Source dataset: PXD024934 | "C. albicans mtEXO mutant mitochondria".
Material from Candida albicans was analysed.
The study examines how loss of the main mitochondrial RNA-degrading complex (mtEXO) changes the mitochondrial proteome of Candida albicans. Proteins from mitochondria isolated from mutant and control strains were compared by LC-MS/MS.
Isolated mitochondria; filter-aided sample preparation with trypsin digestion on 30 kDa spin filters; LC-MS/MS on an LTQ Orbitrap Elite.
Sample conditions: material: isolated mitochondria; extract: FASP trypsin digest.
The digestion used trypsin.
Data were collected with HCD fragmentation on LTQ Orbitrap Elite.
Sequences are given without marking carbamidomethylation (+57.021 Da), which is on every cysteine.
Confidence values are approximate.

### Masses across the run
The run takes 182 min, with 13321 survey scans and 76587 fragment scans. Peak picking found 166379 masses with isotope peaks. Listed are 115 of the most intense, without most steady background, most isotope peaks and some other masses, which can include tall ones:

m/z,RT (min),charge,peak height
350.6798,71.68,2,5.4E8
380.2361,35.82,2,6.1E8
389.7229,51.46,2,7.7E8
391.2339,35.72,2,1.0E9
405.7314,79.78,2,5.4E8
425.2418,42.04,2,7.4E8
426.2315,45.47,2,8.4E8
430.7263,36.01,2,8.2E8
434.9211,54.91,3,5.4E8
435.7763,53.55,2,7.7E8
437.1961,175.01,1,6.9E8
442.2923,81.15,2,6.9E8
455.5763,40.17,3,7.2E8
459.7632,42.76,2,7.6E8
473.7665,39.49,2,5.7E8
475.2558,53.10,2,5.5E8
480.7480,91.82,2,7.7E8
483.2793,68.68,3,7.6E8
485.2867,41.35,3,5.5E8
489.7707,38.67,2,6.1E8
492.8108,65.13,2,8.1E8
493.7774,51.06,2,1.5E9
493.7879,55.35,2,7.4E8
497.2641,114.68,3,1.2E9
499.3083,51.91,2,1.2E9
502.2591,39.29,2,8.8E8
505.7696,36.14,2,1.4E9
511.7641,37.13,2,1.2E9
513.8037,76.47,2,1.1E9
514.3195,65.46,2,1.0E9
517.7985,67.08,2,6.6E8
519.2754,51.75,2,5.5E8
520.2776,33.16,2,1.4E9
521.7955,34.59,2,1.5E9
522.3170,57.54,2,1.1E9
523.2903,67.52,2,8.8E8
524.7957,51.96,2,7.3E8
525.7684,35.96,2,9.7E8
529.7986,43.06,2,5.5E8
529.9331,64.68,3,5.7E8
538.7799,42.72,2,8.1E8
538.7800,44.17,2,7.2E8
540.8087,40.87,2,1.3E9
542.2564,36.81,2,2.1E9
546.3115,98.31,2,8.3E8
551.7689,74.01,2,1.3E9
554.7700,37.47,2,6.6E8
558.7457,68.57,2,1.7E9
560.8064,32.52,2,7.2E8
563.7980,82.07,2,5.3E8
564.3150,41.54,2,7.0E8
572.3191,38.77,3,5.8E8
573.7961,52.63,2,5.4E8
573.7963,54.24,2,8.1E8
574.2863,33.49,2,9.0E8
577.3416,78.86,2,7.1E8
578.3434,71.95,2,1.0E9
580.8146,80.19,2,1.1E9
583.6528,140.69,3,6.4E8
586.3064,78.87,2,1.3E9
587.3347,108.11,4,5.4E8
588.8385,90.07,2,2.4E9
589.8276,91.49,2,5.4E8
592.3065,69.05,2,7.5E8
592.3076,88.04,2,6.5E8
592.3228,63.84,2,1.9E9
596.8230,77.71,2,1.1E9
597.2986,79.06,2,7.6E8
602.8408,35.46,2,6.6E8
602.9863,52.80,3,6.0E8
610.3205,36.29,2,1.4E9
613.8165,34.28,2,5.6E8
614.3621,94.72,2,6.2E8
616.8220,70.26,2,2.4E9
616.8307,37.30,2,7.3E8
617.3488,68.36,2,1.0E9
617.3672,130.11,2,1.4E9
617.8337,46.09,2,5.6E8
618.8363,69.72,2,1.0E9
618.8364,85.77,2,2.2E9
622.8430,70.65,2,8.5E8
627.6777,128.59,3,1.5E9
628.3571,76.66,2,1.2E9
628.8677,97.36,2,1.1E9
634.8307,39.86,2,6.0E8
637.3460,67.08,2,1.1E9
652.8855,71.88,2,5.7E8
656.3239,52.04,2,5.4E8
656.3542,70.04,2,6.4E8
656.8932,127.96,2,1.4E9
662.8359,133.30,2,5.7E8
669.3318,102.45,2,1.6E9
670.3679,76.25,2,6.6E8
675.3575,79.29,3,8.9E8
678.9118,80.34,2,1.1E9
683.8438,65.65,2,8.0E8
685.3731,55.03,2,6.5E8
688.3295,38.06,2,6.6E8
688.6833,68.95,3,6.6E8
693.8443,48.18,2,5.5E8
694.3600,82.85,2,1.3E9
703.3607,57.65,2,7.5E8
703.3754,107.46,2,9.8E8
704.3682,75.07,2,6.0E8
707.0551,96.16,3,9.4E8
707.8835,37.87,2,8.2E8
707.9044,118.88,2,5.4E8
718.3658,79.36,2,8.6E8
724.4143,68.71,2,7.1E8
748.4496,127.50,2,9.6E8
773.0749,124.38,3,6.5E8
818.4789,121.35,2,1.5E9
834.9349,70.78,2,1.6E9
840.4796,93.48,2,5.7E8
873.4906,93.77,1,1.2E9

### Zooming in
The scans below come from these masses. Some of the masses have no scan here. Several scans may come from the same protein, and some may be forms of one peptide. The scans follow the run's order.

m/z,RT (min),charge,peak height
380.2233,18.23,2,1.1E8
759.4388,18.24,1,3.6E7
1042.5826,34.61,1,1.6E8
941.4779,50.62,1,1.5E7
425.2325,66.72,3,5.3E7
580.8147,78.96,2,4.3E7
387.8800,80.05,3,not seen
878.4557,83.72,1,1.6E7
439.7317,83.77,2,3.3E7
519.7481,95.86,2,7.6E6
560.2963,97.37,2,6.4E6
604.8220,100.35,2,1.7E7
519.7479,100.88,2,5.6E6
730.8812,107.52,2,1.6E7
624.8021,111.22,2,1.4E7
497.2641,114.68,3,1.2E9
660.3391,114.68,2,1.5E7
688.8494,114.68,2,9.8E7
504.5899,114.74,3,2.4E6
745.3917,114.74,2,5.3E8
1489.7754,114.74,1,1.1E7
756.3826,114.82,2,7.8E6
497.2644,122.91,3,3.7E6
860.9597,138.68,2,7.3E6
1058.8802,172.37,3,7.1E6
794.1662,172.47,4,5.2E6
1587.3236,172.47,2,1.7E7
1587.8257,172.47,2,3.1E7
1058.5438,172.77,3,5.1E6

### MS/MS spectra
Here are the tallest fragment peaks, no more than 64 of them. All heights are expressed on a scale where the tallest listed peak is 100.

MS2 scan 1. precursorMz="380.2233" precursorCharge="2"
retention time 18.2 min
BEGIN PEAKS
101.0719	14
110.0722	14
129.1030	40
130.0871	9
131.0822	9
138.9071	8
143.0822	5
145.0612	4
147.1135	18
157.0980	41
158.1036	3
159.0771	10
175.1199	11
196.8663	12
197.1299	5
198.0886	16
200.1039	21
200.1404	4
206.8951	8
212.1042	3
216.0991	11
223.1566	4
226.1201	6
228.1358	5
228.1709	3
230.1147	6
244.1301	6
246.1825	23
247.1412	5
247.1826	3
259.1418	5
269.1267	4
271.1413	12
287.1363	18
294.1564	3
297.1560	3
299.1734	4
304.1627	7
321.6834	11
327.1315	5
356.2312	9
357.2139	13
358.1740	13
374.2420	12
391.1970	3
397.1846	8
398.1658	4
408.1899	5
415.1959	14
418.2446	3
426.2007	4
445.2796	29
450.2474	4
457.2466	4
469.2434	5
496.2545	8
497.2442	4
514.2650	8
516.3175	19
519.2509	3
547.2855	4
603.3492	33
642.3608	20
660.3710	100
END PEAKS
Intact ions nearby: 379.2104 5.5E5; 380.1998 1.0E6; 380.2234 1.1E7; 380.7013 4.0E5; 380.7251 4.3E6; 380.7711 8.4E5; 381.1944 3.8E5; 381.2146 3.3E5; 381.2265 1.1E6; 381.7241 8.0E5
Peak labels:
147.1135	y1 +K
246.1825	y2 +V
374.2420	y3 +Q
445.2796	y4 +A
516.3175	y5 +A
603.3492	y6 +S
660.3710	y7 +G
157.0980	b2 +VG
244.1301	b3 +S
514.2650	b6 +AAQ
130.0871	y1-NH3
228.1709	y2-H2O
356.2312	y3-H2O
357.2139	y3-NH3
642.3608	y7-H2O
321.6834	y7-H2O++
226.1201	b3-H2O
297.1560	b4-H2O
496.2545	b6-H2O
129.1030	a2
131.0822	int(SA-CO)
143.0822	int(AA)
145.0612	int(GS)
159.0771	int(SA)
198.0886	int(GSA-H2O)
200.1039	int(AQ)
200.1404	int(QV-CO)
212.1042	int(SAA-H2O)
216.0991	int(GSA)
228.1358	int(QV)
230.1147	int(SAA)
271.1413	int(AAQ)
287.1363	int(GSAA)
299.1734	int(AQV)
358.1740	int(SAAQ)
101.0719	immonium Q
158.1036	b2 isotope
Sequence: VGSAAQVK
Conf.: 99%
Lower-ranked matches: n/a
From: ATP synthase subunit alpha (ATP1, A0A1D8PDC4)

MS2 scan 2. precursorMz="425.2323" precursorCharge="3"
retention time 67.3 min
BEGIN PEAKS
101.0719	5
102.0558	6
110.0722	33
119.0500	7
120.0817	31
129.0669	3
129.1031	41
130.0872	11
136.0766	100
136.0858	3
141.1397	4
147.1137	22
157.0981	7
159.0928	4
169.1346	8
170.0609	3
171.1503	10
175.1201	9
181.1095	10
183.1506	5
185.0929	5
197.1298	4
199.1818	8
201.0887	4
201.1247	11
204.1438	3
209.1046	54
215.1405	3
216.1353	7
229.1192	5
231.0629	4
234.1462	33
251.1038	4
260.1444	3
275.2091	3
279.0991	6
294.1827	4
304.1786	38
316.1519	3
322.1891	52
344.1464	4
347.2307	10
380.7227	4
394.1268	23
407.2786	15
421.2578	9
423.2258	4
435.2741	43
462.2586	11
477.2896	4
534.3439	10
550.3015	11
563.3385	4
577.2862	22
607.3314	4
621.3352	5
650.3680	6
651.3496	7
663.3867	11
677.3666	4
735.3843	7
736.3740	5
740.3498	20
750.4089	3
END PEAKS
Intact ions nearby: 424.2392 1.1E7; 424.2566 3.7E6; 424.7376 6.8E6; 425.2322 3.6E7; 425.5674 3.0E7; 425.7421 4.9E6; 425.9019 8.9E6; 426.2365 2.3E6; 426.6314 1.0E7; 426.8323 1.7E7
Peak labels:
147.1137	y1 +K
234.1462	y2 +S
347.2307	y3 +L
462.2586	y4 +D
577.2862	y5 +D
740.3498	y6 +Y
209.1046	b2 +HA
322.1891	b3 +L
435.2741	b4 +I
534.3439	b5 +V
129.1031	y1-H2O
130.0872	y1-NH3
216.1353	y2-H2O
304.1786	b3-H2O
181.1095	a2
407.2786	a4
201.1247	int(LS)
229.1192	int(DL)
231.0629	int(DD)
251.1038	int(YD-CO)
279.0991	int(YD)
316.1519	int(DLS)
344.1464	int(DDL)
394.1268	int(YDD)
110.0722	immonium H
136.0766	immonium Y
Sequence: HALIVYDDLSK
Conf.: 99%
Lower-ranked matches: n/a
From: ATP synthase subunit alpha (ATP1, A0A1D8PDC4)

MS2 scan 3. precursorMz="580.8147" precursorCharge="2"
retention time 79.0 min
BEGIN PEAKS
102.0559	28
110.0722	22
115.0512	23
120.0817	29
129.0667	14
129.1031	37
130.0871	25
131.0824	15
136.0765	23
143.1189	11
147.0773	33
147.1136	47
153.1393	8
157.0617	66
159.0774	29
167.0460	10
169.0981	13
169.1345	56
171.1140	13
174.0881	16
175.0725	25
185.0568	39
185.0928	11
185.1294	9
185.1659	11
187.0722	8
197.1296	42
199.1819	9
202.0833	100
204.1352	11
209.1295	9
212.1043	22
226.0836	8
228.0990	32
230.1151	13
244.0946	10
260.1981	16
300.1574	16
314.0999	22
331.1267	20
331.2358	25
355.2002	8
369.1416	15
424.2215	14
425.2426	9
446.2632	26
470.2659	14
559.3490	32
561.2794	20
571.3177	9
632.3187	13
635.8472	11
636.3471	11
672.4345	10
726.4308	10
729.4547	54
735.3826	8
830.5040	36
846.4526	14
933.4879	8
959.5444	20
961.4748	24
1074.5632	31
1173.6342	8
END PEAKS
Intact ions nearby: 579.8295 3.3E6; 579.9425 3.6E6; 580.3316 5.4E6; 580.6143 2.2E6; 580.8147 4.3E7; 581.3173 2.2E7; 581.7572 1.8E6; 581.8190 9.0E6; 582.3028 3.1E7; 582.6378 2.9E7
Peak labels:
147.1136	y1 +K
260.1981	y2 +I
331.2358	y3 +A
446.2632	y4 +D
559.3490	y5 +L
672.4345	y6 +I
729.4547	y7 +G
830.5040	y8 +T
959.5444	y9 +E
202.0833	b2 +SN
331.1267	b3 +E
129.1031	y1-H2O
130.0871	y1-NH3
185.0568	b2-NH3
314.0999	b3-NH3
174.0881	a2
300.1574	int(LDA)
102.0559	immonium E
Sequence: SNETGILDAIK
Conf.: 99%
Lower-ranked matches: n/a
From: ATP synthase subunit alpha (ATP1, A0A1D8PDC4)

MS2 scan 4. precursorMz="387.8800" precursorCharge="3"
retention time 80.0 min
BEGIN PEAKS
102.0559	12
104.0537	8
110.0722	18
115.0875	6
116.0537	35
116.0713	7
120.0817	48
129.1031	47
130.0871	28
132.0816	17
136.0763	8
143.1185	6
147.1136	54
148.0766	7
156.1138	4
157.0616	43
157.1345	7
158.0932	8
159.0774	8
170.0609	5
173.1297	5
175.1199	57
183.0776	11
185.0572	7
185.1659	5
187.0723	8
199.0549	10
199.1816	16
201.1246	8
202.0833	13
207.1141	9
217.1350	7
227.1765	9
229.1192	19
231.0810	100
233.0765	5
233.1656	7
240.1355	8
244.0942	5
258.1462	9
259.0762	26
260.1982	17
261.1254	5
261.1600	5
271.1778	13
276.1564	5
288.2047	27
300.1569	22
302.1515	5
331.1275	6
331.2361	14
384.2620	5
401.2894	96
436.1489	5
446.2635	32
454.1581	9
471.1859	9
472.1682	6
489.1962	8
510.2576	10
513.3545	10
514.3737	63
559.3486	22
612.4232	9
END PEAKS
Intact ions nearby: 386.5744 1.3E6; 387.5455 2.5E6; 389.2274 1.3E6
Peak labels:
147.1136	y1 +K
260.1982	y2 +I
331.2361	y3 +A
446.2635	y4 +D
559.3486	y5 +L
202.0833	b2 +SN
331.1275	b3 +E
489.1962	b5 +TG
129.1031	y1-H2O
130.0871	y1-NH3
185.0572	b2-NH3
471.1859	b5-H2O
472.1682	b5-NH3
102.0559	immonium E
Sequence: SNETGILDAIK with an M+1 precursor
Conf.: 99%
Lower-ranked matches: n/a
From: ATP synthase subunit alpha (ATP1, A0A1D8PDC4)

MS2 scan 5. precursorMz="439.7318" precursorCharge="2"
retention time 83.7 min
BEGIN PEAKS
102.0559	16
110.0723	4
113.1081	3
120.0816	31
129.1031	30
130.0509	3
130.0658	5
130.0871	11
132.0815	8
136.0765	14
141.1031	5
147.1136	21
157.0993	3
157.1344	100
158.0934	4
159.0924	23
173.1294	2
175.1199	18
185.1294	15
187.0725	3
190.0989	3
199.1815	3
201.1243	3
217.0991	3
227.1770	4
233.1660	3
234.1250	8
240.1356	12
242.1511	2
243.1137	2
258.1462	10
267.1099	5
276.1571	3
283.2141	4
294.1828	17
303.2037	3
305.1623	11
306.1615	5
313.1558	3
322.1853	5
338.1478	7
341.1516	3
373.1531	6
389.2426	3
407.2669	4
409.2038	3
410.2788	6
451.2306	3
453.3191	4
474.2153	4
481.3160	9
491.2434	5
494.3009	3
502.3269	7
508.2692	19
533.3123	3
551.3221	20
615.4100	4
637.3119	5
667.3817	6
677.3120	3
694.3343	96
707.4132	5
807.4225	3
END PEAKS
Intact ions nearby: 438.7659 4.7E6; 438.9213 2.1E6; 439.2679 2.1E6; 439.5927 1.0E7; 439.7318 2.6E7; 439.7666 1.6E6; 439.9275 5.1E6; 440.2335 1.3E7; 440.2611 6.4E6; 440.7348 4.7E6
Peak labels:
175.1199	y1 +R
322.1853	y2 +F
508.2692	y3 +W
637.3119	y4 +E
694.3343	y5 +G
807.4225	y6 +I
185.1294	b2 +AI
242.1511	b3 +G
158.0934	y1-NH3
305.1623	y2-NH3
491.2434	y3-NH3
677.3120	y5-NH3
157.1344	a2
187.0725	int(GE)
373.1531	int(GEW)
102.0559	immonium E
120.0816	immonium F
159.0924	immonium W
Sequence: AIGEWFR
Conf.: 99%
Lower-ranked matches: n/a
From: ATP synthase subunit alpha (ATP1, A0A1D8PDC4)

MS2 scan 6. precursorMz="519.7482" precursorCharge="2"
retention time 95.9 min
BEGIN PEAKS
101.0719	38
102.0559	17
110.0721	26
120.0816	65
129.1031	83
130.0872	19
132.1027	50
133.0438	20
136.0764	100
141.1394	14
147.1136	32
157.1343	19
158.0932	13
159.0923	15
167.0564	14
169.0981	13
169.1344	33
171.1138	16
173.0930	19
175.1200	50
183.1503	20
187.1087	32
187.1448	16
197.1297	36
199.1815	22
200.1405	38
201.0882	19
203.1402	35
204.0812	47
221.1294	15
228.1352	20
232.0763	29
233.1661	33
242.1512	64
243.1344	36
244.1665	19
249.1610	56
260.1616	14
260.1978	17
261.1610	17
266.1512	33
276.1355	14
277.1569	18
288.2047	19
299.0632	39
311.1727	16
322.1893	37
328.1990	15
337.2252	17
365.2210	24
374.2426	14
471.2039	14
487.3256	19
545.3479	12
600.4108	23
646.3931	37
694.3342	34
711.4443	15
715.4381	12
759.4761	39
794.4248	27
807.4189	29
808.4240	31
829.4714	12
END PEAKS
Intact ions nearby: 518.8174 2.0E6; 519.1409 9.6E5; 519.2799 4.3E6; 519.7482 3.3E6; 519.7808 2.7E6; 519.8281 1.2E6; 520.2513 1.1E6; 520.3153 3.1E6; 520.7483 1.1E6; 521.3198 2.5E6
Relative to scan 5, the neutral mass is about 160.03 Da heavier. Recurring here: scan 5's y1, y2, y5 and y6.
Peak labels:
175.1200	y1 +R
322.1893	y2 +F
694.3342	y5 +GEW
807.4189	y6 +I
232.0763	b2 +CA
158.0932	y1-NH3
133.0438	a1
204.0812	a2
102.0559	immonium E
120.0816	immonium F
159.0923	immonium W
Sequence: CAIGEWFR
Conf.: 55%
Lower-ranked matches: n/a
From: ATP synthase subunit alpha (ATP1, A0A1D8PDC4), if the peptide is right

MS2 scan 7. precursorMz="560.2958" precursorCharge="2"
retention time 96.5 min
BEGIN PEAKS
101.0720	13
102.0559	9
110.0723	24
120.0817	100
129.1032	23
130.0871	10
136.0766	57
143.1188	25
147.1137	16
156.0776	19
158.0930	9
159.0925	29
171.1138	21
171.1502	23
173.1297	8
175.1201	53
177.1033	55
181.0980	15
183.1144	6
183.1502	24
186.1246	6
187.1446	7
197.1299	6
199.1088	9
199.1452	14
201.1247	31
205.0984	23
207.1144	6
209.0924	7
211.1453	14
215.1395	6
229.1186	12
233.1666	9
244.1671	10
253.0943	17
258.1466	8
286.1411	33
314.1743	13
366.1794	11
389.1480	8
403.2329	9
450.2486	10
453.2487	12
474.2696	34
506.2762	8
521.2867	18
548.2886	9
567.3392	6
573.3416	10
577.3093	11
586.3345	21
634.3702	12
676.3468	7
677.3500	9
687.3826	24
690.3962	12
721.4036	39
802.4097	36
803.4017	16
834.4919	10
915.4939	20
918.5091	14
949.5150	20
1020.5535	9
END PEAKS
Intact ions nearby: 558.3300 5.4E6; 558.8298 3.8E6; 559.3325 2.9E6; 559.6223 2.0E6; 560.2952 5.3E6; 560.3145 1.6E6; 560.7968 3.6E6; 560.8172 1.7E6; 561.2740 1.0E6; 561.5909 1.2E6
Peak labels:
175.1201	y1 +R
403.2329	y3 +LD
474.2696	y4 +A
573.3416	y5 +V
687.3826	y6 +N
802.4097	y7 +D
915.4939	y8 +L
205.0984	b2 +GF
158.0930	y1-NH3
177.1033	a2
120.0817	immonium F
Sequence: GFLDNVALDR
Conf.: 99%
Lower-ranked matches: n/a
From: ATP synthase subunit alpha (ATP1, A0A1D8PDC4)

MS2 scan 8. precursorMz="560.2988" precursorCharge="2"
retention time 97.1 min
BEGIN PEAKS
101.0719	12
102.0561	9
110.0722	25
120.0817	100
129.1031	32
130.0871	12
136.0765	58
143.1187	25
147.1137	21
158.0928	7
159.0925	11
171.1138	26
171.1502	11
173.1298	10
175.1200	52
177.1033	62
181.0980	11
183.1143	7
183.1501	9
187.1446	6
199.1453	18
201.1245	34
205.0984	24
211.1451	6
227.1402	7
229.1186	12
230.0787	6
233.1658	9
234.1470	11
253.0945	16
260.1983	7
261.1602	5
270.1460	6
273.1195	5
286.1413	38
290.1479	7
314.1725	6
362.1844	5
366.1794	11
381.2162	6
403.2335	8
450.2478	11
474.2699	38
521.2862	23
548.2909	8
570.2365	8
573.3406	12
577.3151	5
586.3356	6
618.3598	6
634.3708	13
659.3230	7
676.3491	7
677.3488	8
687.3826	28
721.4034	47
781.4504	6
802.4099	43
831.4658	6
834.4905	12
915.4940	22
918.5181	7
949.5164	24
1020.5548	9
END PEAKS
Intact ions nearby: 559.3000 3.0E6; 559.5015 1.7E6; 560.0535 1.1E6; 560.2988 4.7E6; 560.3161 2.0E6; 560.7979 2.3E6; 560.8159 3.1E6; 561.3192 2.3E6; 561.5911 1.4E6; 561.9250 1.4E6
The same precursor as scan 7. The peaks in common include that scan's b2, y1, y3, y4, y5, y6, y7 and y8.
Peak labels:
175.1200	y1 +R
290.1479	y2 +D
403.2335	y3 +L
474.2699	y4 +A
573.3406	y5 +V
687.3826	y6 +N
802.4099	y7 +D
915.4940	y8 +L
205.0984	b2 +GF
158.0928	y1-NH3
273.1195	y2-NH3
177.1033	a2
120.0817	immonium F
Sequence: GFLDNVALDR
Conf.: 99%
Lower-ranked matches: n/a
From: ATP synthase subunit alpha (ATP1, A0A1D8PDC4)

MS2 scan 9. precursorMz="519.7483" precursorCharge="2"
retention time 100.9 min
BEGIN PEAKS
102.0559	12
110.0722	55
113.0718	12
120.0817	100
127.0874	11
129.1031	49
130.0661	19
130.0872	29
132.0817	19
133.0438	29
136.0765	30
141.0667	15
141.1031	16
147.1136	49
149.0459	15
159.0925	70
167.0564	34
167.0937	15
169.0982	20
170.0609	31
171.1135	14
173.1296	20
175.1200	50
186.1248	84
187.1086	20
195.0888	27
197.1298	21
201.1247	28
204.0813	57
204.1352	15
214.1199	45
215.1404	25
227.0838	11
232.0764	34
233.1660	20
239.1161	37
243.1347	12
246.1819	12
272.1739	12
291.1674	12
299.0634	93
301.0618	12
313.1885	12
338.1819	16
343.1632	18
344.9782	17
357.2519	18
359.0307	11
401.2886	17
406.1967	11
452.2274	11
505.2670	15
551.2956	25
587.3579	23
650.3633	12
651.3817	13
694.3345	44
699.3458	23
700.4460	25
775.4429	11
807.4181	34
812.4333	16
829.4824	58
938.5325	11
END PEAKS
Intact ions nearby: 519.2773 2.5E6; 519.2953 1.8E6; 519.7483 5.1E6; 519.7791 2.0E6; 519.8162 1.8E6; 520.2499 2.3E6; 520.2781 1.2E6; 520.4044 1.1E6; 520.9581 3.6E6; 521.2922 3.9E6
Peak labels:
175.1200	y1 +R
694.3345	y5
807.4181	y6 +I
232.0764	b2 +CA
133.0438	a1
204.0813	a2
102.0559	immonium E
120.0817	immonium F
159.0925	immonium W
Sequence: CAIGEWFR
Conf.: 30%
Lower-ranked matches: n/a
From: ATP synthase subunit alpha (ATP1, A0A1D8PDC4), if the peptide is right

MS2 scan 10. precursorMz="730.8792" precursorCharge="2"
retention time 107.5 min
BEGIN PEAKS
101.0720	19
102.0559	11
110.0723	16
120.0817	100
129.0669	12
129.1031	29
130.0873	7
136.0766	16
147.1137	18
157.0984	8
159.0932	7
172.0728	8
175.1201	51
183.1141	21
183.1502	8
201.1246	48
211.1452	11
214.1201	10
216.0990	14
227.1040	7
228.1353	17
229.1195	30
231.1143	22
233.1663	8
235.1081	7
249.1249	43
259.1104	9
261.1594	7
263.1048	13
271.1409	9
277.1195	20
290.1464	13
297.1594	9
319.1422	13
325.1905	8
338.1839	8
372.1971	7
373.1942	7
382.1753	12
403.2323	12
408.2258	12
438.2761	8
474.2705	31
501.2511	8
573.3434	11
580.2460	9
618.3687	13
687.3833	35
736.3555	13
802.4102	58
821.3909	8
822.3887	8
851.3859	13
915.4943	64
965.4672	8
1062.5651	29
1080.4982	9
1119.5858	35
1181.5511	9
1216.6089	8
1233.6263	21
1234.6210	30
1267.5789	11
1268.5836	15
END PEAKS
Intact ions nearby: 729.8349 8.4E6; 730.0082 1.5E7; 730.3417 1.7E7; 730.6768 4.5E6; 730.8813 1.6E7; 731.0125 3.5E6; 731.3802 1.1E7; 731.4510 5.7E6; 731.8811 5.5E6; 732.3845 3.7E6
Against scan 8, the neutral mass is about 341.16 Da heavier. The peaks in common include that scan's y1, y2, y3, y4, y5, y6, y7 and y8.
Peak labels:
175.1201	y1 +R
290.1464	y2 +D
403.2323	y3 +L
474.2705	y4 +A
573.3434	y5 +V
687.3833	y6 +N
802.4102	y7 +D
915.4943	y8 +L
1062.5651	y9 +F
1119.5858	y10 +G
1233.6263	y11 +N
129.0669	b2 +AG
228.1353	b3 +V
1216.6089	y11-NH3
382.1753	b5-NH3
101.0720	a2
129.1031	int(GV-CO)
157.0984	int(GV)
172.0728	int(NG)
201.1246	int(LD-CO)
214.1201	int(VN)
229.1195	int(LD)
233.1663	int(FL-CO)
261.1594	int(FL)
271.1409	int(GVN)
319.1422	int(NGF)
120.0817	immonium F
1234.6210	y11 isotope
Sequence: AGVNGFLDNVALDR
Conf.: 99%
Lower-ranked matches: n/a
From: ATP synthase subunit alpha (ATP1, A0A1D8PDC4)

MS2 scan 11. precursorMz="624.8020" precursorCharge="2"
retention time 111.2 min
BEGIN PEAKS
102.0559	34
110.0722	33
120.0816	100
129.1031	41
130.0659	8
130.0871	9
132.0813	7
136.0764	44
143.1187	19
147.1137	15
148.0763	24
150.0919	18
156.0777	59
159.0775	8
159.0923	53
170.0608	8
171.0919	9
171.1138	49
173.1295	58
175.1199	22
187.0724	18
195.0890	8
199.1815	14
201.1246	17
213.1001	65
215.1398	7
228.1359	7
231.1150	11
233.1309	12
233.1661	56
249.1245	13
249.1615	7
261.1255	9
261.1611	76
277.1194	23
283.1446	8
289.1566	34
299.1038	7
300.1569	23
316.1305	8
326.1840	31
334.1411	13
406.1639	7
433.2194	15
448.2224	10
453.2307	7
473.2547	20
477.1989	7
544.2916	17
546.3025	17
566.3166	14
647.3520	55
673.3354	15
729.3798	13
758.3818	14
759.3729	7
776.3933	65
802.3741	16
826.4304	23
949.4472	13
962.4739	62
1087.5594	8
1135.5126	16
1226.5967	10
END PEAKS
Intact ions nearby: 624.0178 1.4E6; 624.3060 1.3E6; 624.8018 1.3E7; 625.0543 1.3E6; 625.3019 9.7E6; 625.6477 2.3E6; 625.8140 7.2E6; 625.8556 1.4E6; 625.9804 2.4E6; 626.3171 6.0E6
Peak labels:
156.0777	y1 +H
213.1001	y2 +G
326.1840	y3 +L
473.2547	y4 +F
544.2916	y5 +A
673.3354	y6 +E
802.3741	y7 +E
949.4472	y8 +F
1135.5126	y10 +GE
171.1138	b2 +IG
300.1569	b3 +E
195.0890	y2-H2O
143.1187	a2
316.1305	int(GEF-H2O)
334.1411	int(GEF)
406.1639	int(EFE)
477.1989	int(FEEA)
102.0559	immonium E
110.0722	immonium H
120.0816	immonium F
Sequence: IGEFEEAFLGH
Conf.: 99%
Lower-ranked matches: n/a
From: ATP synthase subunit alpha (ATP1, A0A1D8PDC4)

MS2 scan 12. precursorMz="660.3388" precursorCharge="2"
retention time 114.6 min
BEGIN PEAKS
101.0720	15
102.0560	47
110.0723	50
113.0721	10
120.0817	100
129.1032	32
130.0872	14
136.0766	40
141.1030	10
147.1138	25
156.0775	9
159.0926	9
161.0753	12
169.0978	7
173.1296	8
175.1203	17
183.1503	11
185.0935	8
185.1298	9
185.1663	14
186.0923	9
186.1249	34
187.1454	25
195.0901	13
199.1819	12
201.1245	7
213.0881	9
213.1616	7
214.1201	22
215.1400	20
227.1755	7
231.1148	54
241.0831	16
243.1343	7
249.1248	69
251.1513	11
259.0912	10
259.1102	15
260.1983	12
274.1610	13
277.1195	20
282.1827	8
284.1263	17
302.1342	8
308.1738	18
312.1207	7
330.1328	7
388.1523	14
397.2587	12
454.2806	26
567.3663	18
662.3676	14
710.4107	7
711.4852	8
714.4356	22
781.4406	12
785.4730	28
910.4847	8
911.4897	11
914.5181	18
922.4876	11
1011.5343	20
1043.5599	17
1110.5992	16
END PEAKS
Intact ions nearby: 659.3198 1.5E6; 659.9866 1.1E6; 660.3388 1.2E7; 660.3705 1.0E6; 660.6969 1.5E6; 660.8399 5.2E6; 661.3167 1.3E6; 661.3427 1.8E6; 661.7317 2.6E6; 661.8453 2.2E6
Peak labels:
147.1138	y1 +K
260.1983	y2 +L
397.2587	y3 +H
454.2806	y4 +G
567.3663	y5 +L
714.4356	y6 +F
785.4730	y7 +A
914.5181	y8 +E
1043.5599	y9 +E
277.1195	b2 +EF
129.1032	y1-H2O
130.0872	y1-NH3
259.1102	b2-H2O
388.1523	b3-H2O
102.0560	a1
249.1248	a2
195.0901	int(GH)
251.1513	int(HL)
308.1738	int(LGH)
312.1207	int(EEA-H2O)
330.1328	int(EEA)
110.0723	immonium H
120.0817	immonium F
Sequence: EFEEAFLGHLK
Conf.: 99%
Lower-ranked matches: n/a
From: ATP synthase subunit alpha (ATP1, A0A1D8PDC4)

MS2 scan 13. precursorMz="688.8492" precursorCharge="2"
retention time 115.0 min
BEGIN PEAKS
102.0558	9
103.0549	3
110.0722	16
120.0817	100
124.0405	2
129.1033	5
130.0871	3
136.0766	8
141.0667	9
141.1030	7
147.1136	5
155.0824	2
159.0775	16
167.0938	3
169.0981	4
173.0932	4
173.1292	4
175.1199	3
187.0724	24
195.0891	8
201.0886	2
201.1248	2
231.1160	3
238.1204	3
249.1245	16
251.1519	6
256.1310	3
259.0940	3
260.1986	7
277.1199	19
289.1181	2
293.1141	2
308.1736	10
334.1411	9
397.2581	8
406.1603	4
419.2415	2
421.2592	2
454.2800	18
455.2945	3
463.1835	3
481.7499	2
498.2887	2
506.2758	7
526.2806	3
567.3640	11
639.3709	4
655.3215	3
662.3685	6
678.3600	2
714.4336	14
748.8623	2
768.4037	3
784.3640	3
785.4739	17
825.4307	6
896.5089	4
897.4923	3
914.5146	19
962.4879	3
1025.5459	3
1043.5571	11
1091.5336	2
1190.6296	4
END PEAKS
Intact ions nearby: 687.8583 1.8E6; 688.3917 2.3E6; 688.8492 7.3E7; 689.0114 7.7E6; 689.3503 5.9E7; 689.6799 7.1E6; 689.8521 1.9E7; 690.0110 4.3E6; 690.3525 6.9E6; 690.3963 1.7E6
Compared with scan 12, the neutral mass is about 57.02 Da heavier. The two peak together, so the shorter may have broken off the longer in the ion source. The peaks in common include that scan's y2, y3, y4, y5, y6, y7, y8 and y9. Shifted by that mass: scan 12's b2 to 334.1411 (b3 here).
Peak labels:
147.1136	y1 +K
260.1986	y2 +L
397.2581	y3 +H
454.2800	y4 +G
567.3640	y5 +L
714.4336	y6 +F
785.4739	y7 +A
914.5146	y8 +E
1043.5571	y9 +E
1190.6296	y10 +F
187.0724	b2 +GE
334.1411	b3 +F
463.1835	b4 +E
129.1033	y1-H2O
130.0871	y1-NH3
896.5089	y8-H2O
897.4923	y8-NH3
1025.5459	y9-H2O
159.0775	a2
167.0938	int(GH-CO)
173.0932	int(EA-CO)
195.0891	int(GH)
201.0886	int(EA)
249.1245	int(EF-CO)
251.1519	int(HL)
259.0940	int(EE)
277.1199	int(EF)
308.1736	int(LGH)
406.1603	int(EFE)
421.2592	int(LGHL)
102.0558	immonium E
110.0722	immonium H
120.0817	immonium F
Sequence: GEFEEAFLGHLK
Conf.: 99%
Lower-ranked matches: n/a
From: ATP synthase subunit alpha (ATP1, A0A1D8PDC4)

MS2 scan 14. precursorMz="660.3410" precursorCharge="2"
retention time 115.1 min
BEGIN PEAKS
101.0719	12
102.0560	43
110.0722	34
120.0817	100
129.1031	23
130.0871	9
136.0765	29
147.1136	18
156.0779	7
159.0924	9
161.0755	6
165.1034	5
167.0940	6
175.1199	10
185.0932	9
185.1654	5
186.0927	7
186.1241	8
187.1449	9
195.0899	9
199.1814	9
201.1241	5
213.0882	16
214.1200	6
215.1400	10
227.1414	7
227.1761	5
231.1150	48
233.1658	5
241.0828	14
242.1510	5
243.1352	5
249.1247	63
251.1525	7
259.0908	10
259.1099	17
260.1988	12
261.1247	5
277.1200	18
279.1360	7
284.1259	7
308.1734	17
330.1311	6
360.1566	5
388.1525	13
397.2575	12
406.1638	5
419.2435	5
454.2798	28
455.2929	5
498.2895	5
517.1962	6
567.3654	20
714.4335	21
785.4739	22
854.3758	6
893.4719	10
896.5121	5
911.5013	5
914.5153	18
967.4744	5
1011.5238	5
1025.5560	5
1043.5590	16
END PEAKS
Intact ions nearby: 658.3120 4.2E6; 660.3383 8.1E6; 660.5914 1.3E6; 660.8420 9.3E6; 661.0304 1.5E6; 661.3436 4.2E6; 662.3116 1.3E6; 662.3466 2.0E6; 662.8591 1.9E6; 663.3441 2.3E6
The same precursor as scan 12. Recurring here: scan 12's y2, y3, y4, y5, y6, y7, y8 and y9.
Peak labels:
147.1136	y1 +K
260.1988	y2 +L
397.2575	y3 +H
454.2798	y4 +G
567.3654	y5 +L
714.4335	y6 +F
785.4739	y7 +A
914.5153	y8 +E
1043.5590	y9 +E
277.1200	b2 +EF
406.1638	b3 +E
129.1031	y1-H2O
130.0871	y1-NH3
896.5121	y8-H2O
1025.5560	y9-H2O
259.1099	b2-H2O
388.1525	b3-H2O
517.1962	b4-H2O
102.0560	a1
249.1247	a2
167.0940	int(GH-CO)
195.0899	int(GH)
251.1525	int(HL)
308.1734	int(LGH)
330.1311	int(EEA)
110.0722	immonium H
120.0817	immonium F
Sequence: EFEEAFLGHLK
Conf.: 99%
Lower-ranked matches: n/a
From: ATP synthase subunit alpha (ATP1, A0A1D8PDC4)

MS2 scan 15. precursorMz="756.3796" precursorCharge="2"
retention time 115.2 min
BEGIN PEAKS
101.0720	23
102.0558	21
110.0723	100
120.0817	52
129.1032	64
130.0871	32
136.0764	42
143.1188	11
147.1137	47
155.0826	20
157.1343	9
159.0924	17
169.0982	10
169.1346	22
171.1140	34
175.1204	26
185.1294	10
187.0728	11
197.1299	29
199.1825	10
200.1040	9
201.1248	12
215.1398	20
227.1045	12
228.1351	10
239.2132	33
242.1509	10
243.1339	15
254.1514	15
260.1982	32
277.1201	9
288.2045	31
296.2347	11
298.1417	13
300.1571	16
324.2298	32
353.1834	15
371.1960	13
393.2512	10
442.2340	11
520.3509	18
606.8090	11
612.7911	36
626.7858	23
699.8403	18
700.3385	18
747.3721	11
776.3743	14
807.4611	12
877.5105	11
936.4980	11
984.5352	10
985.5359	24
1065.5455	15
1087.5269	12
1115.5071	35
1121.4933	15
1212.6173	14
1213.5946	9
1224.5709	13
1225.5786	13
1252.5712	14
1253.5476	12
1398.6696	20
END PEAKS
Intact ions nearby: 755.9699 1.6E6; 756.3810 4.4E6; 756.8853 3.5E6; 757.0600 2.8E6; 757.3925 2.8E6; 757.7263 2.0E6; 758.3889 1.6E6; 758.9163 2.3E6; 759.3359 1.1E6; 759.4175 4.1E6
Against scan 11, the neutral mass is about 263.16 Da heavier. Shared peaks include scan 11's b2 and b3. Shifted by that mass: that scan's y6 to 936.4980 (y8 here), y7 to 1065.5455 (y9 here), y8 to 1212.6173 (y10 here), y10 to 1398.6696 (y12 here).
Peak labels:
147.1137	y1 +K
260.1982	y2 +L
936.4980	y8
1065.5455	y9 +E
1212.6173	y10 +F
606.8090	y10++
1398.6696	y12 +GE
699.8403	y12++
171.1140	b2 +IG
300.1571	b3 +E
1115.5071	b10
1252.5712	b11 +H
626.7858	b11++
129.1032	y1-H2O
130.0871	y1-NH3
143.1188	a2
1224.5709	a11
747.3721	parent-H2O++
102.0558	immonium E
110.0723	immonium H
120.0817	immonium F
700.3385	y12++ isotope
1225.5786	a11 isotope
Sequence: IGEFEEAFLGHLK plus a sodium ion in place of a proton (+21.982 Da), site not determined
Conf.: 90%
Lower-ranked matches: n/a
From: ATP synthase subunit alpha (ATP1, A0A1D8PDC4)

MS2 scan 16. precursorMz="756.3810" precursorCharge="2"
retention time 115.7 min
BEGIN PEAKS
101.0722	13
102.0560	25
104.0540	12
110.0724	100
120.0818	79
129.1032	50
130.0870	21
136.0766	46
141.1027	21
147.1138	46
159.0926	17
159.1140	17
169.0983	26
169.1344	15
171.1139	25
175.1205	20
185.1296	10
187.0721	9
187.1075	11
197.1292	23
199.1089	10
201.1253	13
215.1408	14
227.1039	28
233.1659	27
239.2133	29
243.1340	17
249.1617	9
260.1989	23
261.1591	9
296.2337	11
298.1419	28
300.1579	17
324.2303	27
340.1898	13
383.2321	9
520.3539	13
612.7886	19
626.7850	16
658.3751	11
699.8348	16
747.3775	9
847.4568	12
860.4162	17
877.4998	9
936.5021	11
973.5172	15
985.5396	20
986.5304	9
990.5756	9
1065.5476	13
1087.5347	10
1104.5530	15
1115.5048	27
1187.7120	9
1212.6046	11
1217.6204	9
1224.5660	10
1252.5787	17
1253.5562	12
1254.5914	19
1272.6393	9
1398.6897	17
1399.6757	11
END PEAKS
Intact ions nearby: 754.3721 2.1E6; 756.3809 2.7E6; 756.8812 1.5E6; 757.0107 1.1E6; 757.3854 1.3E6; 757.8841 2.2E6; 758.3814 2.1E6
Same precursor as scan 15. The peaks in common include scan 15's b11++, y1, y2, y8, y9, y10, y12 and y12++.
Peak labels:
147.1138	y1 +K
260.1989	y2 +L
936.5021	y8
1065.5476	y9 +E
1212.6046	y10 +F
1398.6897	y12 +GE
699.8348	y12++
171.1139	b2 +IG
300.1579	b3 +E
1115.5048	b10
1252.5787	b11 +H
626.7850	b11++
129.1032	y1-H2O
130.0870	y1-NH3
747.3775	parent-H2O++
102.0560	immonium E
110.0724	immonium H
120.0818	immonium F
Sequence: IGEFEEAFLGHLK, carrying a sodium ion in place of a proton (+21.982 Da) at an undetermined site
Conf.: 90%
Lower-ranked matches: n/a
From: ATP synthase subunit alpha (ATP1, A0A1D8PDC4)

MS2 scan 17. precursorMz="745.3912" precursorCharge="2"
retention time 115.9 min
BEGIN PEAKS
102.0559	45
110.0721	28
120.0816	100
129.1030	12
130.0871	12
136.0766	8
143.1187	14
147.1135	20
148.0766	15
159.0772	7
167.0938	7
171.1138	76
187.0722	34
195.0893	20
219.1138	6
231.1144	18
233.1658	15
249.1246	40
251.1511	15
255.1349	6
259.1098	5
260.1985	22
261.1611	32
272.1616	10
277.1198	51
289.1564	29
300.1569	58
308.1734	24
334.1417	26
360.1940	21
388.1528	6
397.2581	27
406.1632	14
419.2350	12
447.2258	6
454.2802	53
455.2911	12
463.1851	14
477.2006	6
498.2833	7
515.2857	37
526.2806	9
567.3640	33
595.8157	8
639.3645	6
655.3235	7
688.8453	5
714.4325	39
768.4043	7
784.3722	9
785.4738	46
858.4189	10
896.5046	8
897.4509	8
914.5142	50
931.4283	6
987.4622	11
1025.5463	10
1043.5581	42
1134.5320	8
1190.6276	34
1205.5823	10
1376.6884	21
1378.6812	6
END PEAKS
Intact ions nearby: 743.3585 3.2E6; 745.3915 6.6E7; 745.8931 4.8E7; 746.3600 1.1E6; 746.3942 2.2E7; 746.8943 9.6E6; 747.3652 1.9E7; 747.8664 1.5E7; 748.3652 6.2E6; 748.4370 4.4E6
Against scan 15, this peptide measures about 21.98 Da lighter. The peaks in common include scan 15's b2, b3, y1 and y2. Shifted by that mass, divided by the ion's charge: that scan's y8 to 914.5142, y9 to 1043.5581, y10 to 1190.6276, y10++ to 595.8157, y12 to 1376.6884.
Peak labels:
147.1135	y1 +K
260.1985	y2 +L
397.2581	y3 +H
454.2802	y4 +G
567.3640	y5 +L
714.4325	y6 +F
785.4738	y7 +A
914.5142	y8 +E
1043.5581	y9 +E
1190.6276	y10 +F
595.8157	y10++
1376.6884	y12 +GE
688.8453	y12++
171.1138	b2 +IG
300.1569	b3 +E
447.2258	b4 +F
129.1030	y1-H2O
130.0871	y1-NH3
896.5046	y8-H2O
1025.5463	y9-H2O
143.1187	a2
272.1616	a3
159.0772	int(GE-CO)
167.0938	int(GH-CO)
187.0722	int(GE)
195.0893	int(GH)
219.1138	int(AF)
233.1658	int(FL-CO)
249.1246	int(EF-CO)
251.1511	int(HL)
259.1098	int(EF-H2O)
261.1611	int(FL)
277.1198	int(EF)
308.1734	int(LGH)
334.1417	int(GEF)
388.1528	int(EFE-H2O)
406.1632	int(EFE)
463.1851	int(GEFE)
477.2006	int(FEEA)
102.0559	immonium E
110.0721	immonium H
120.0816	immonium F
Sequence: IGEFEEAFLGHLK
Conf.: 99%
Lower-ranked matches: n/a
From: ATP synthase subunit alpha (ATP1, A0A1D8PDC4)

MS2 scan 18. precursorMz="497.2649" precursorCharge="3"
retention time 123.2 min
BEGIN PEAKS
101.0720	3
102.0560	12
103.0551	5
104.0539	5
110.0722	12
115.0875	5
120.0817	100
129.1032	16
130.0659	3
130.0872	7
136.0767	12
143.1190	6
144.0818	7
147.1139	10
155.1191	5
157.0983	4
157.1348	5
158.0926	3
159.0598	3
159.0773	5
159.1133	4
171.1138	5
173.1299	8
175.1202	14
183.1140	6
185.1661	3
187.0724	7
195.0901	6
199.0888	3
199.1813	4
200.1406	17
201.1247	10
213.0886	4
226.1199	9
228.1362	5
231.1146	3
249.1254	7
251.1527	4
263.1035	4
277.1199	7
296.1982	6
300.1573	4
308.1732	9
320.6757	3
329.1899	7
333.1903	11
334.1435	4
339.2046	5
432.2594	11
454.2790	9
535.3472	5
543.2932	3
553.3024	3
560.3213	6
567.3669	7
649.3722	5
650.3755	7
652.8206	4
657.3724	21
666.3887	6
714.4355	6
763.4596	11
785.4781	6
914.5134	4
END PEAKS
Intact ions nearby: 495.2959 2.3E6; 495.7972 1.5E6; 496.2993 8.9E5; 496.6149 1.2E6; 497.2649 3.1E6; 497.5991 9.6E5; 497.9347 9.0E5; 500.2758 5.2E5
Same neutral mass as scan 17, at another charge, but 7 min later. The peaks in common include scan 17's b2, b3, y1, y4, y5, y6, y7 and y8.
Peak labels:
147.1139	y1 +K
454.2790	y4 +GHL
567.3669	y5 +L
714.4355	y6 +F
785.4781	y7 +A
914.5134	y8 +E
171.1138	b2 +IG
300.1573	b3 +E
129.1032	y1-H2O
130.0872	y1-NH3
143.1190	a2
308.1732	int(LGH)
334.1435	int(GEF)
102.0560	immonium E
110.0722	immonium H
120.0817	immonium F
Sequence: IGEFEEAFLGHLK
Conf.: 99%
Lower-ranked matches: n/a
From: ATP synthase subunit alpha (ATP1, A0A1D8PDC4)

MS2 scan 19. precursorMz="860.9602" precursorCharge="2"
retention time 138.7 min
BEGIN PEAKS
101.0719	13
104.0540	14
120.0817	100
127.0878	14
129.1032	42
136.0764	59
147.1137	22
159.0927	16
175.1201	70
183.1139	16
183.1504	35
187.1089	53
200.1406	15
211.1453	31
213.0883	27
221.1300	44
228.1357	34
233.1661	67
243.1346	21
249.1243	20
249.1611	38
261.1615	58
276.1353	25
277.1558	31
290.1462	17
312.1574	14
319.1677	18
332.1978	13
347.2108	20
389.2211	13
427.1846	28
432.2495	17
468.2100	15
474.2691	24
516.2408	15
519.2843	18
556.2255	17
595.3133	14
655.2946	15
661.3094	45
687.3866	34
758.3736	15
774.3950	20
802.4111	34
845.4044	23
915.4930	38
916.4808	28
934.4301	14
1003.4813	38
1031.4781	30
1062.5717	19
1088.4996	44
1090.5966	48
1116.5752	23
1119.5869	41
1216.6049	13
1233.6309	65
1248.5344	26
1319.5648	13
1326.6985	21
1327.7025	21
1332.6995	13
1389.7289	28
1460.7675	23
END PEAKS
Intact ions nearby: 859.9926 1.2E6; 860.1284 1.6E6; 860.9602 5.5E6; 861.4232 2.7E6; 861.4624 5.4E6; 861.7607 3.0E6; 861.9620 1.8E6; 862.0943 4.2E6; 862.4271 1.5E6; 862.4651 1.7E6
Against scan 10, this peptide measures about 260.16 Da heavier. The peaks in common include scan 10's y2, y4, y6, y7, y8, y9, y10 and y11. Shifted by that mass: scan 10's b2 to 389.2211 (b4 here).
Peak labels:
175.1201	y1 +R
290.1462	y2 +D
474.2691	y4 +AL
687.3866	y6 +NV
802.4111	y7 +D
915.4930	y8 +L
1062.5717	y9 +F
1119.5869	y10 +G
1233.6309	y11 +N
1332.6995	y12 +V
1389.7289	y13 +G
1460.7675	y14 +A
261.1615	b2 +IF
332.1978	b3 +A
389.2211	b4 +G
1216.6049	y11-NH3
233.1661	a2
228.1357	int(AGV)
276.1353	int(FAG)
120.0817	immonium F
Sequence: IFAGVNGFLDNVALDR
Conf.: 99%
Lower-ranked matches: n/a
From: ATP synthase subunit alpha (ATP1, A0A1D8PDC4)

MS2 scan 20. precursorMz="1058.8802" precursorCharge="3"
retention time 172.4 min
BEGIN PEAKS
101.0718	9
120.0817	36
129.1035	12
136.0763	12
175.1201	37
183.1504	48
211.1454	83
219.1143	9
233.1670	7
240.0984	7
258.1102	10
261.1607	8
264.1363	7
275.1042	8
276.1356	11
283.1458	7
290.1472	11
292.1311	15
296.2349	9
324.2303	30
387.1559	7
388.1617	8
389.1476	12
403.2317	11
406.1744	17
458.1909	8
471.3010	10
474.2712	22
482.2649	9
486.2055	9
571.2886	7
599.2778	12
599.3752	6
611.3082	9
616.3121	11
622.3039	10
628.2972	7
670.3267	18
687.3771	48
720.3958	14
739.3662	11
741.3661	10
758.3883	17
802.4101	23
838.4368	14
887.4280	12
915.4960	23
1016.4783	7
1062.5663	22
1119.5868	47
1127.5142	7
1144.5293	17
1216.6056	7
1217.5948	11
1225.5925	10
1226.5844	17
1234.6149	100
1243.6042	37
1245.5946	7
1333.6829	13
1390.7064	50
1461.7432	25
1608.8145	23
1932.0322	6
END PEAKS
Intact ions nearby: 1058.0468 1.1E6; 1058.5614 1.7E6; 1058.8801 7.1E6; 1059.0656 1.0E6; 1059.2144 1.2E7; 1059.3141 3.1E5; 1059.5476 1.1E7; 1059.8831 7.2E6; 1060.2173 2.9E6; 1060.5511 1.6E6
Against scan 19, the neutral mass is about 1453.71 Da heavier. The peaks in common include scan 19's y1, y2, y4, y6, y7, y8, y9 and y10.
Peak labels:
175.1201	y1 +R
290.1472	y2 +D
403.2317	y3 +L
474.2712	y4 +A
687.3771	y6 +NV
802.4101	y7 +D
915.4960	y8 +L
1062.5663	y9 +F
1119.5868	y10 +G
1234.6149	y11 +N[Deamidated]
1333.6829	y12 +V
1390.7064	y13 +G
1461.7432	y14 +A
1608.8145	y15 +F
1932.0322	y18 +PLI
292.1311	b2 +QY
406.1744	b3 +N
616.3121	b5 +PL
758.3883	b7 +AA
887.4280	b8 +E
1016.4783	b9 +E
1144.5293	b10 +Q
1243.6042	b11 +V
1216.6056	y11-H2O
1217.5948	y11-NH3
275.1042	b2-NH3
388.1617	b3-H2O
389.1476	b3-NH3
486.2055	b4-NH3
670.3267	b6-NH3
741.3661	b7-NH3
1127.5142	b10-NH3
1225.5925	b11-H2O
1226.5844	b11-NH3
101.0718	a1
264.1363	a2
183.1504	int(PL-CO)
211.1454	int(PL)
219.1143	int(FA)
233.1670	int(IF-CO)
240.0984	int(EQ-H2O)
258.1102	int(EQ)
261.1607	int(IF)
276.1356	int(FAG)
324.2303	int(PLI)
387.1559	int(EEQ)
458.1909	int(AEEQ)
471.3010	int(PLIF)
482.2649	int(PLAAE)
611.3082	int(PLAAEE)
120.0817	immonium F
136.0763	immonium Y
Sequence: QYNPLAAEEQVPLIFAGVN[Deamidated]GFLDNVALDR
Conf.: 99%
Lower-ranked matches: n/a
From: ATP synthase subunit alpha (ATP1, A0A1D8PDC4)

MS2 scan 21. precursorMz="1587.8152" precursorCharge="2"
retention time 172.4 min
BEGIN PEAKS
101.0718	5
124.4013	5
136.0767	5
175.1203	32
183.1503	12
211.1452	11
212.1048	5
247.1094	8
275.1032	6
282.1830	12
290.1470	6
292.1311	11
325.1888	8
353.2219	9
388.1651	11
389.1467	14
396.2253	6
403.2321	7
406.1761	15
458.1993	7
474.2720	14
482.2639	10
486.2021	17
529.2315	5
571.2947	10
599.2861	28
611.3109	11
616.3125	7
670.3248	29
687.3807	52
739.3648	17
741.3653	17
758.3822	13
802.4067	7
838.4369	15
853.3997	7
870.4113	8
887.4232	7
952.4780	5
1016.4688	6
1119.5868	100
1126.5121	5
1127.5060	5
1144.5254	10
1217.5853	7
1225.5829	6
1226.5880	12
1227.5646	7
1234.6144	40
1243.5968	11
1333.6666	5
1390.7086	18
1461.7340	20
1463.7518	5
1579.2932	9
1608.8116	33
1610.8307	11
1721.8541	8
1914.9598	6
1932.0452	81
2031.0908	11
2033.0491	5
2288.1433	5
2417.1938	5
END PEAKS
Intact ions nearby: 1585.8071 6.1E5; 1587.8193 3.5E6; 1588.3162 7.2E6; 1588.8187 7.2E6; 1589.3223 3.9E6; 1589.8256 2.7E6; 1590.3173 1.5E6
The same neutral mass as scan 20, at another charge and at about the same time. Recurring here: that scan's y7, y10, y11, y12, y13, y14, y15 and y18.
Peak labels:
175.1203	y1 +R
290.1470	y2 +D
403.2321	y3 +L
474.2720	y4 +A
687.3807	y6 +NV
802.4067	y7 +D
1119.5868	y10 +GFL
1234.6144	y11 +N[Deamidated]
1333.6666	y12 +V
1390.7086	y13 +G
1461.7340	y14 +A
1608.8116	y15 +F
1932.0452	y18 +PLI
2031.0908	y19 +V
2417.1938	y22 +EEQ
292.1311	b2 +QY
406.1761	b3 +N
616.3125	b5 +PL
758.3822	b7 +AA
887.4232	b8 +E
1016.4688	b9 +E
1144.5254	b10 +Q
1243.5968	b11 +V
1217.5853	y11-NH3
275.1032	b2-NH3
388.1651	b3-H2O
389.1467	b3-NH3
486.2021	b4-NH3
599.2861	b5-NH3
670.3248	b6-NH3
741.3653	b7-NH3
870.4113	b8-NH3
1126.5121	b10-H2O
1127.5060	b10-NH3
1225.5829	b11-H2O
1226.5880	b11-NH3
101.0718	a1
1579.2932	parent-NH3++
183.1503	int(PL-CO)
211.1452	int(PL)
212.1048	int(NP)
282.1830	int(PLA)
325.1888	int(NPL)
353.2219	int(PLAA)
396.2253	int(NPLA)
482.2639	int(PLAAE)
136.0767	immonium Y
Sequence: QYNPLAAEEQVPLIFAGVN[Deamidated]GFLDNVALDR
Conf.: 99%
Lower-ranked matches: n/a
From: ATP synthase subunit alpha (ATP1, A0A1D8PDC4)

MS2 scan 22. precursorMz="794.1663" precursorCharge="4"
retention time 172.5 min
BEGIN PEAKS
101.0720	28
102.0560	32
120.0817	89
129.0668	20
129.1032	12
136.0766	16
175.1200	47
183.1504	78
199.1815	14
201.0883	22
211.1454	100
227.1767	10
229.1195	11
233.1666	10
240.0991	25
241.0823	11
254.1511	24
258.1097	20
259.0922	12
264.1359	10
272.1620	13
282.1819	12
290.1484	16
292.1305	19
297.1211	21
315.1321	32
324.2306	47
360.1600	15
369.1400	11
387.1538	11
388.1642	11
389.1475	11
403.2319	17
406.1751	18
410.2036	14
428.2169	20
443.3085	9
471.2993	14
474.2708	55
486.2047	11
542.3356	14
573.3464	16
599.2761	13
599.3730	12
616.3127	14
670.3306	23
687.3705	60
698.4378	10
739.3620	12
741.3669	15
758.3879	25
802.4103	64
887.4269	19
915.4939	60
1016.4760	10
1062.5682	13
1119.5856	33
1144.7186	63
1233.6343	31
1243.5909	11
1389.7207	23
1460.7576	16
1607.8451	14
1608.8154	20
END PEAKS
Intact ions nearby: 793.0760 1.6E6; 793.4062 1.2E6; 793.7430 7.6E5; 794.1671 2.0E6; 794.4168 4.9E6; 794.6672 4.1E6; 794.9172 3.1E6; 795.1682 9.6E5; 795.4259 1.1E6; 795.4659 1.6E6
Against scan 21, the neutral mass is about 0.98 Da lighter. Recurring here: scan 21's b9, b11, y1, y2, y3, y4, y7 and y10. Moved by the same mass: that scan's y11 to 1233.6343, y13 to 1389.7207, y14 to 1460.7576.
Peak labels:
175.1200	y1 +R
290.1484	y2 +D
403.2319	y3 +L
474.2708	y4 +A
802.4103	y7 +DNV
915.4939	y8 +L
1062.5682	y9 +F
1119.5856	y10 +G
1233.6343	y11 +N
1389.7207	y13 +GV
1460.7576	y14 +A
292.1305	b2 +QY
406.1751	b3 +N
616.3127	b5 +PL
758.3879	b7 +AA
887.4269	b8 +E
1016.4760	b9 +E
1243.5909	b11 +QV
388.1642	b3-H2O
389.1475	b3-NH3
486.2047	b4-NH3
670.3306	b6-NH3
741.3669	b7-NH3
101.0720	a1
264.1359	a2
129.0668	int(AG)
183.1504	int(PL-CO)
199.1815	int(LI-CO)
201.0883	int(AE)
211.1454	int(PL)
227.1767	int(LI)
229.1195	int(LD)
240.0991	int(EQ-H2O)
241.0823	int(EE-H2O)
258.1097	int(EQ)
259.0922	int(EE)
282.1819	int(PLA)
324.2306	int(PLI)
369.1400	int(EEQ-H2O)
387.1538	int(EEQ)
471.2993	int(PLIF)
542.3356	int(PLIFA)
102.0560	immonium E
120.0817	immonium F
136.0766	immonium Y
Sequence: QYNPLAAEEQVPLIFAGVNGFLDNVALDR
Conf.: 99%
Lower-ranked matches: n/a
From: ATP synthase subunit alpha (ATP1, A0A1D8PDC4)

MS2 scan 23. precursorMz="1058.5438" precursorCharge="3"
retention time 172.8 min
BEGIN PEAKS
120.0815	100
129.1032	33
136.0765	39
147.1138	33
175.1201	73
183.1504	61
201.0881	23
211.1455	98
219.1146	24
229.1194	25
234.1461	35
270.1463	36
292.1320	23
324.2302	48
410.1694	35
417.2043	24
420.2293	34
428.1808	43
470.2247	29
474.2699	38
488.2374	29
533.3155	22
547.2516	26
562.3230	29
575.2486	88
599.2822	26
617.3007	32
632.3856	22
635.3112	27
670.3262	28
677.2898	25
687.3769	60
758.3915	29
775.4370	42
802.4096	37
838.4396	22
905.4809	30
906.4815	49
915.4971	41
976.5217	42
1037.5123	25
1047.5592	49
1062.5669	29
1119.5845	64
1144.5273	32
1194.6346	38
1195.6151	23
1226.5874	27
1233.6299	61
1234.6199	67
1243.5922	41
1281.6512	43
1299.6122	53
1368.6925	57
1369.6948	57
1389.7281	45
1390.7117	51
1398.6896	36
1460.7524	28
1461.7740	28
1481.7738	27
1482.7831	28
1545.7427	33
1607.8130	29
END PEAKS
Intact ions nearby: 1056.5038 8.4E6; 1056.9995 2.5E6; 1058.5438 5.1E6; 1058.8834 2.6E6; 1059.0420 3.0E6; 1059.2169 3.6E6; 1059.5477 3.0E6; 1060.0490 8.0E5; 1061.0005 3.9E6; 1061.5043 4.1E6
The same neutral mass as scan 22, at another charge and at about the same time. The peaks in common include scan 22's y4, y7, y8, y9, y10, y11, y13 and y14.
Peak labels:
175.1201	y1 +R
474.2699	y4 +ALD
687.3769	y6 +NV
802.4096	y7 +D
915.4971	y8 +L
1062.5669	y9 +F
1119.5845	y10 +G
1233.6299	y11 +N
1389.7281	y13 +GV
1460.7524	y14 +A
1607.8130	y15 +F
292.1320	b2 +QY
758.3915	b7
1144.5273	b10 +EEQ
1243.5922	b11 +V
229.1194	y4-NH3++
599.2822	b5-NH3
670.3262	b6-NH3
1226.5874	b11-NH3
324.2302	int(PLI)
120.0815	immonium F
136.0765	immonium Y
Sequence: QYNPLAAEEQVPLIFAGVNGFLDNVALDR
Conf.: 90%
Lower-ranked matches: n/a
From: ATP synthase subunit alpha (ATP1, A0A1D8PDC4)

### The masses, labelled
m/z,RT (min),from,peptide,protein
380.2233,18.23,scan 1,VGSAAQVK,ATP1
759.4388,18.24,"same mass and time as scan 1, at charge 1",VGSAAQVK,ATP1
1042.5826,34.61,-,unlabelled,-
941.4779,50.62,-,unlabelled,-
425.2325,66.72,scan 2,HALIVYDDLSK,ATP1
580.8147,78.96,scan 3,SNETGILDAIK,ATP1
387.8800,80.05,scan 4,SNETGILDAIK with an M+1 precursor,ATP1
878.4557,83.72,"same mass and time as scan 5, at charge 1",AIGEWFR,ATP1
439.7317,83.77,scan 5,AIGEWFR,ATP1
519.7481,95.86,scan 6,CAIGEWFR (uncertain),"ATP1, if the peptide is right"
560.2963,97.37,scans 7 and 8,GFLDNVALDR,ATP1
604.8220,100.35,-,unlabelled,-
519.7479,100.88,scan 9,CAIGEWFR (only a guess),"ATP1, if the peptide is right"
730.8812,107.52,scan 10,AGVNGFLDNVALDR,ATP1
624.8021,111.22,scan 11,IGEFEEAFLGH,ATP1
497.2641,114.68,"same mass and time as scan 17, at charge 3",IGEFEEAFLGHLK,ATP1
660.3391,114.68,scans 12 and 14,EFEEAFLGHLK,ATP1
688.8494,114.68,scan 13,GEFEEAFLGHLK,ATP1
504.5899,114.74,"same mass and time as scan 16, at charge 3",IGEFEEAFLGHLK + a sodium ion in place of a proton (+21.982 Da) (site open),ATP1
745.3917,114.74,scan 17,IGEFEEAFLGHLK,ATP1
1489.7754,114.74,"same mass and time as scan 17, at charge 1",IGEFEEAFLGHLK,ATP1
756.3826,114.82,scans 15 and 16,"IGEFEEAFLGHLK and a sodium ion in place of a proton (+21.982 Da), position not fixed by the fragments",ATP1
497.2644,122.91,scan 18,IGEFEEAFLGHLK,ATP1
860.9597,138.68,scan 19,IFAGVNGFLDNVALDR,ATP1
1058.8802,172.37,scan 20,QYNPLAAEEQVPLIFAGVN[Deamidated]GFLDNVALDR,ATP1
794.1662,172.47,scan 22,QYNPLAAEEQVPLIFAGVNGFLDNVALDR,ATP1
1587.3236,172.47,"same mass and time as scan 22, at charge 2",QYNPLAAEEQVPLIFAGVNGFLDNVALDR,ATP1
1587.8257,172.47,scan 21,QYNPLAAEEQVPLIFAGVN[Deamidated]GFLDNVALDR,ATP1
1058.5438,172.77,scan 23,QYNPLAAEEQVPLIFAGVNGFLDNVALDR,ATP1

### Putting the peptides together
- Scans 1, 2, 3, 4, 5, 7, 8, 10, 11, 12, 13, 14, 15, 16, 17, 18, 19, 20, 21, 22 and 23: 12 peptides of ATP synthase subunit alpha (ATP1, A0A1D8PDC4). These scans cover residues 290-296, 301-311, 412-419 and 470-522 of its 546 residues. Scans 6 and 9 may belong here too.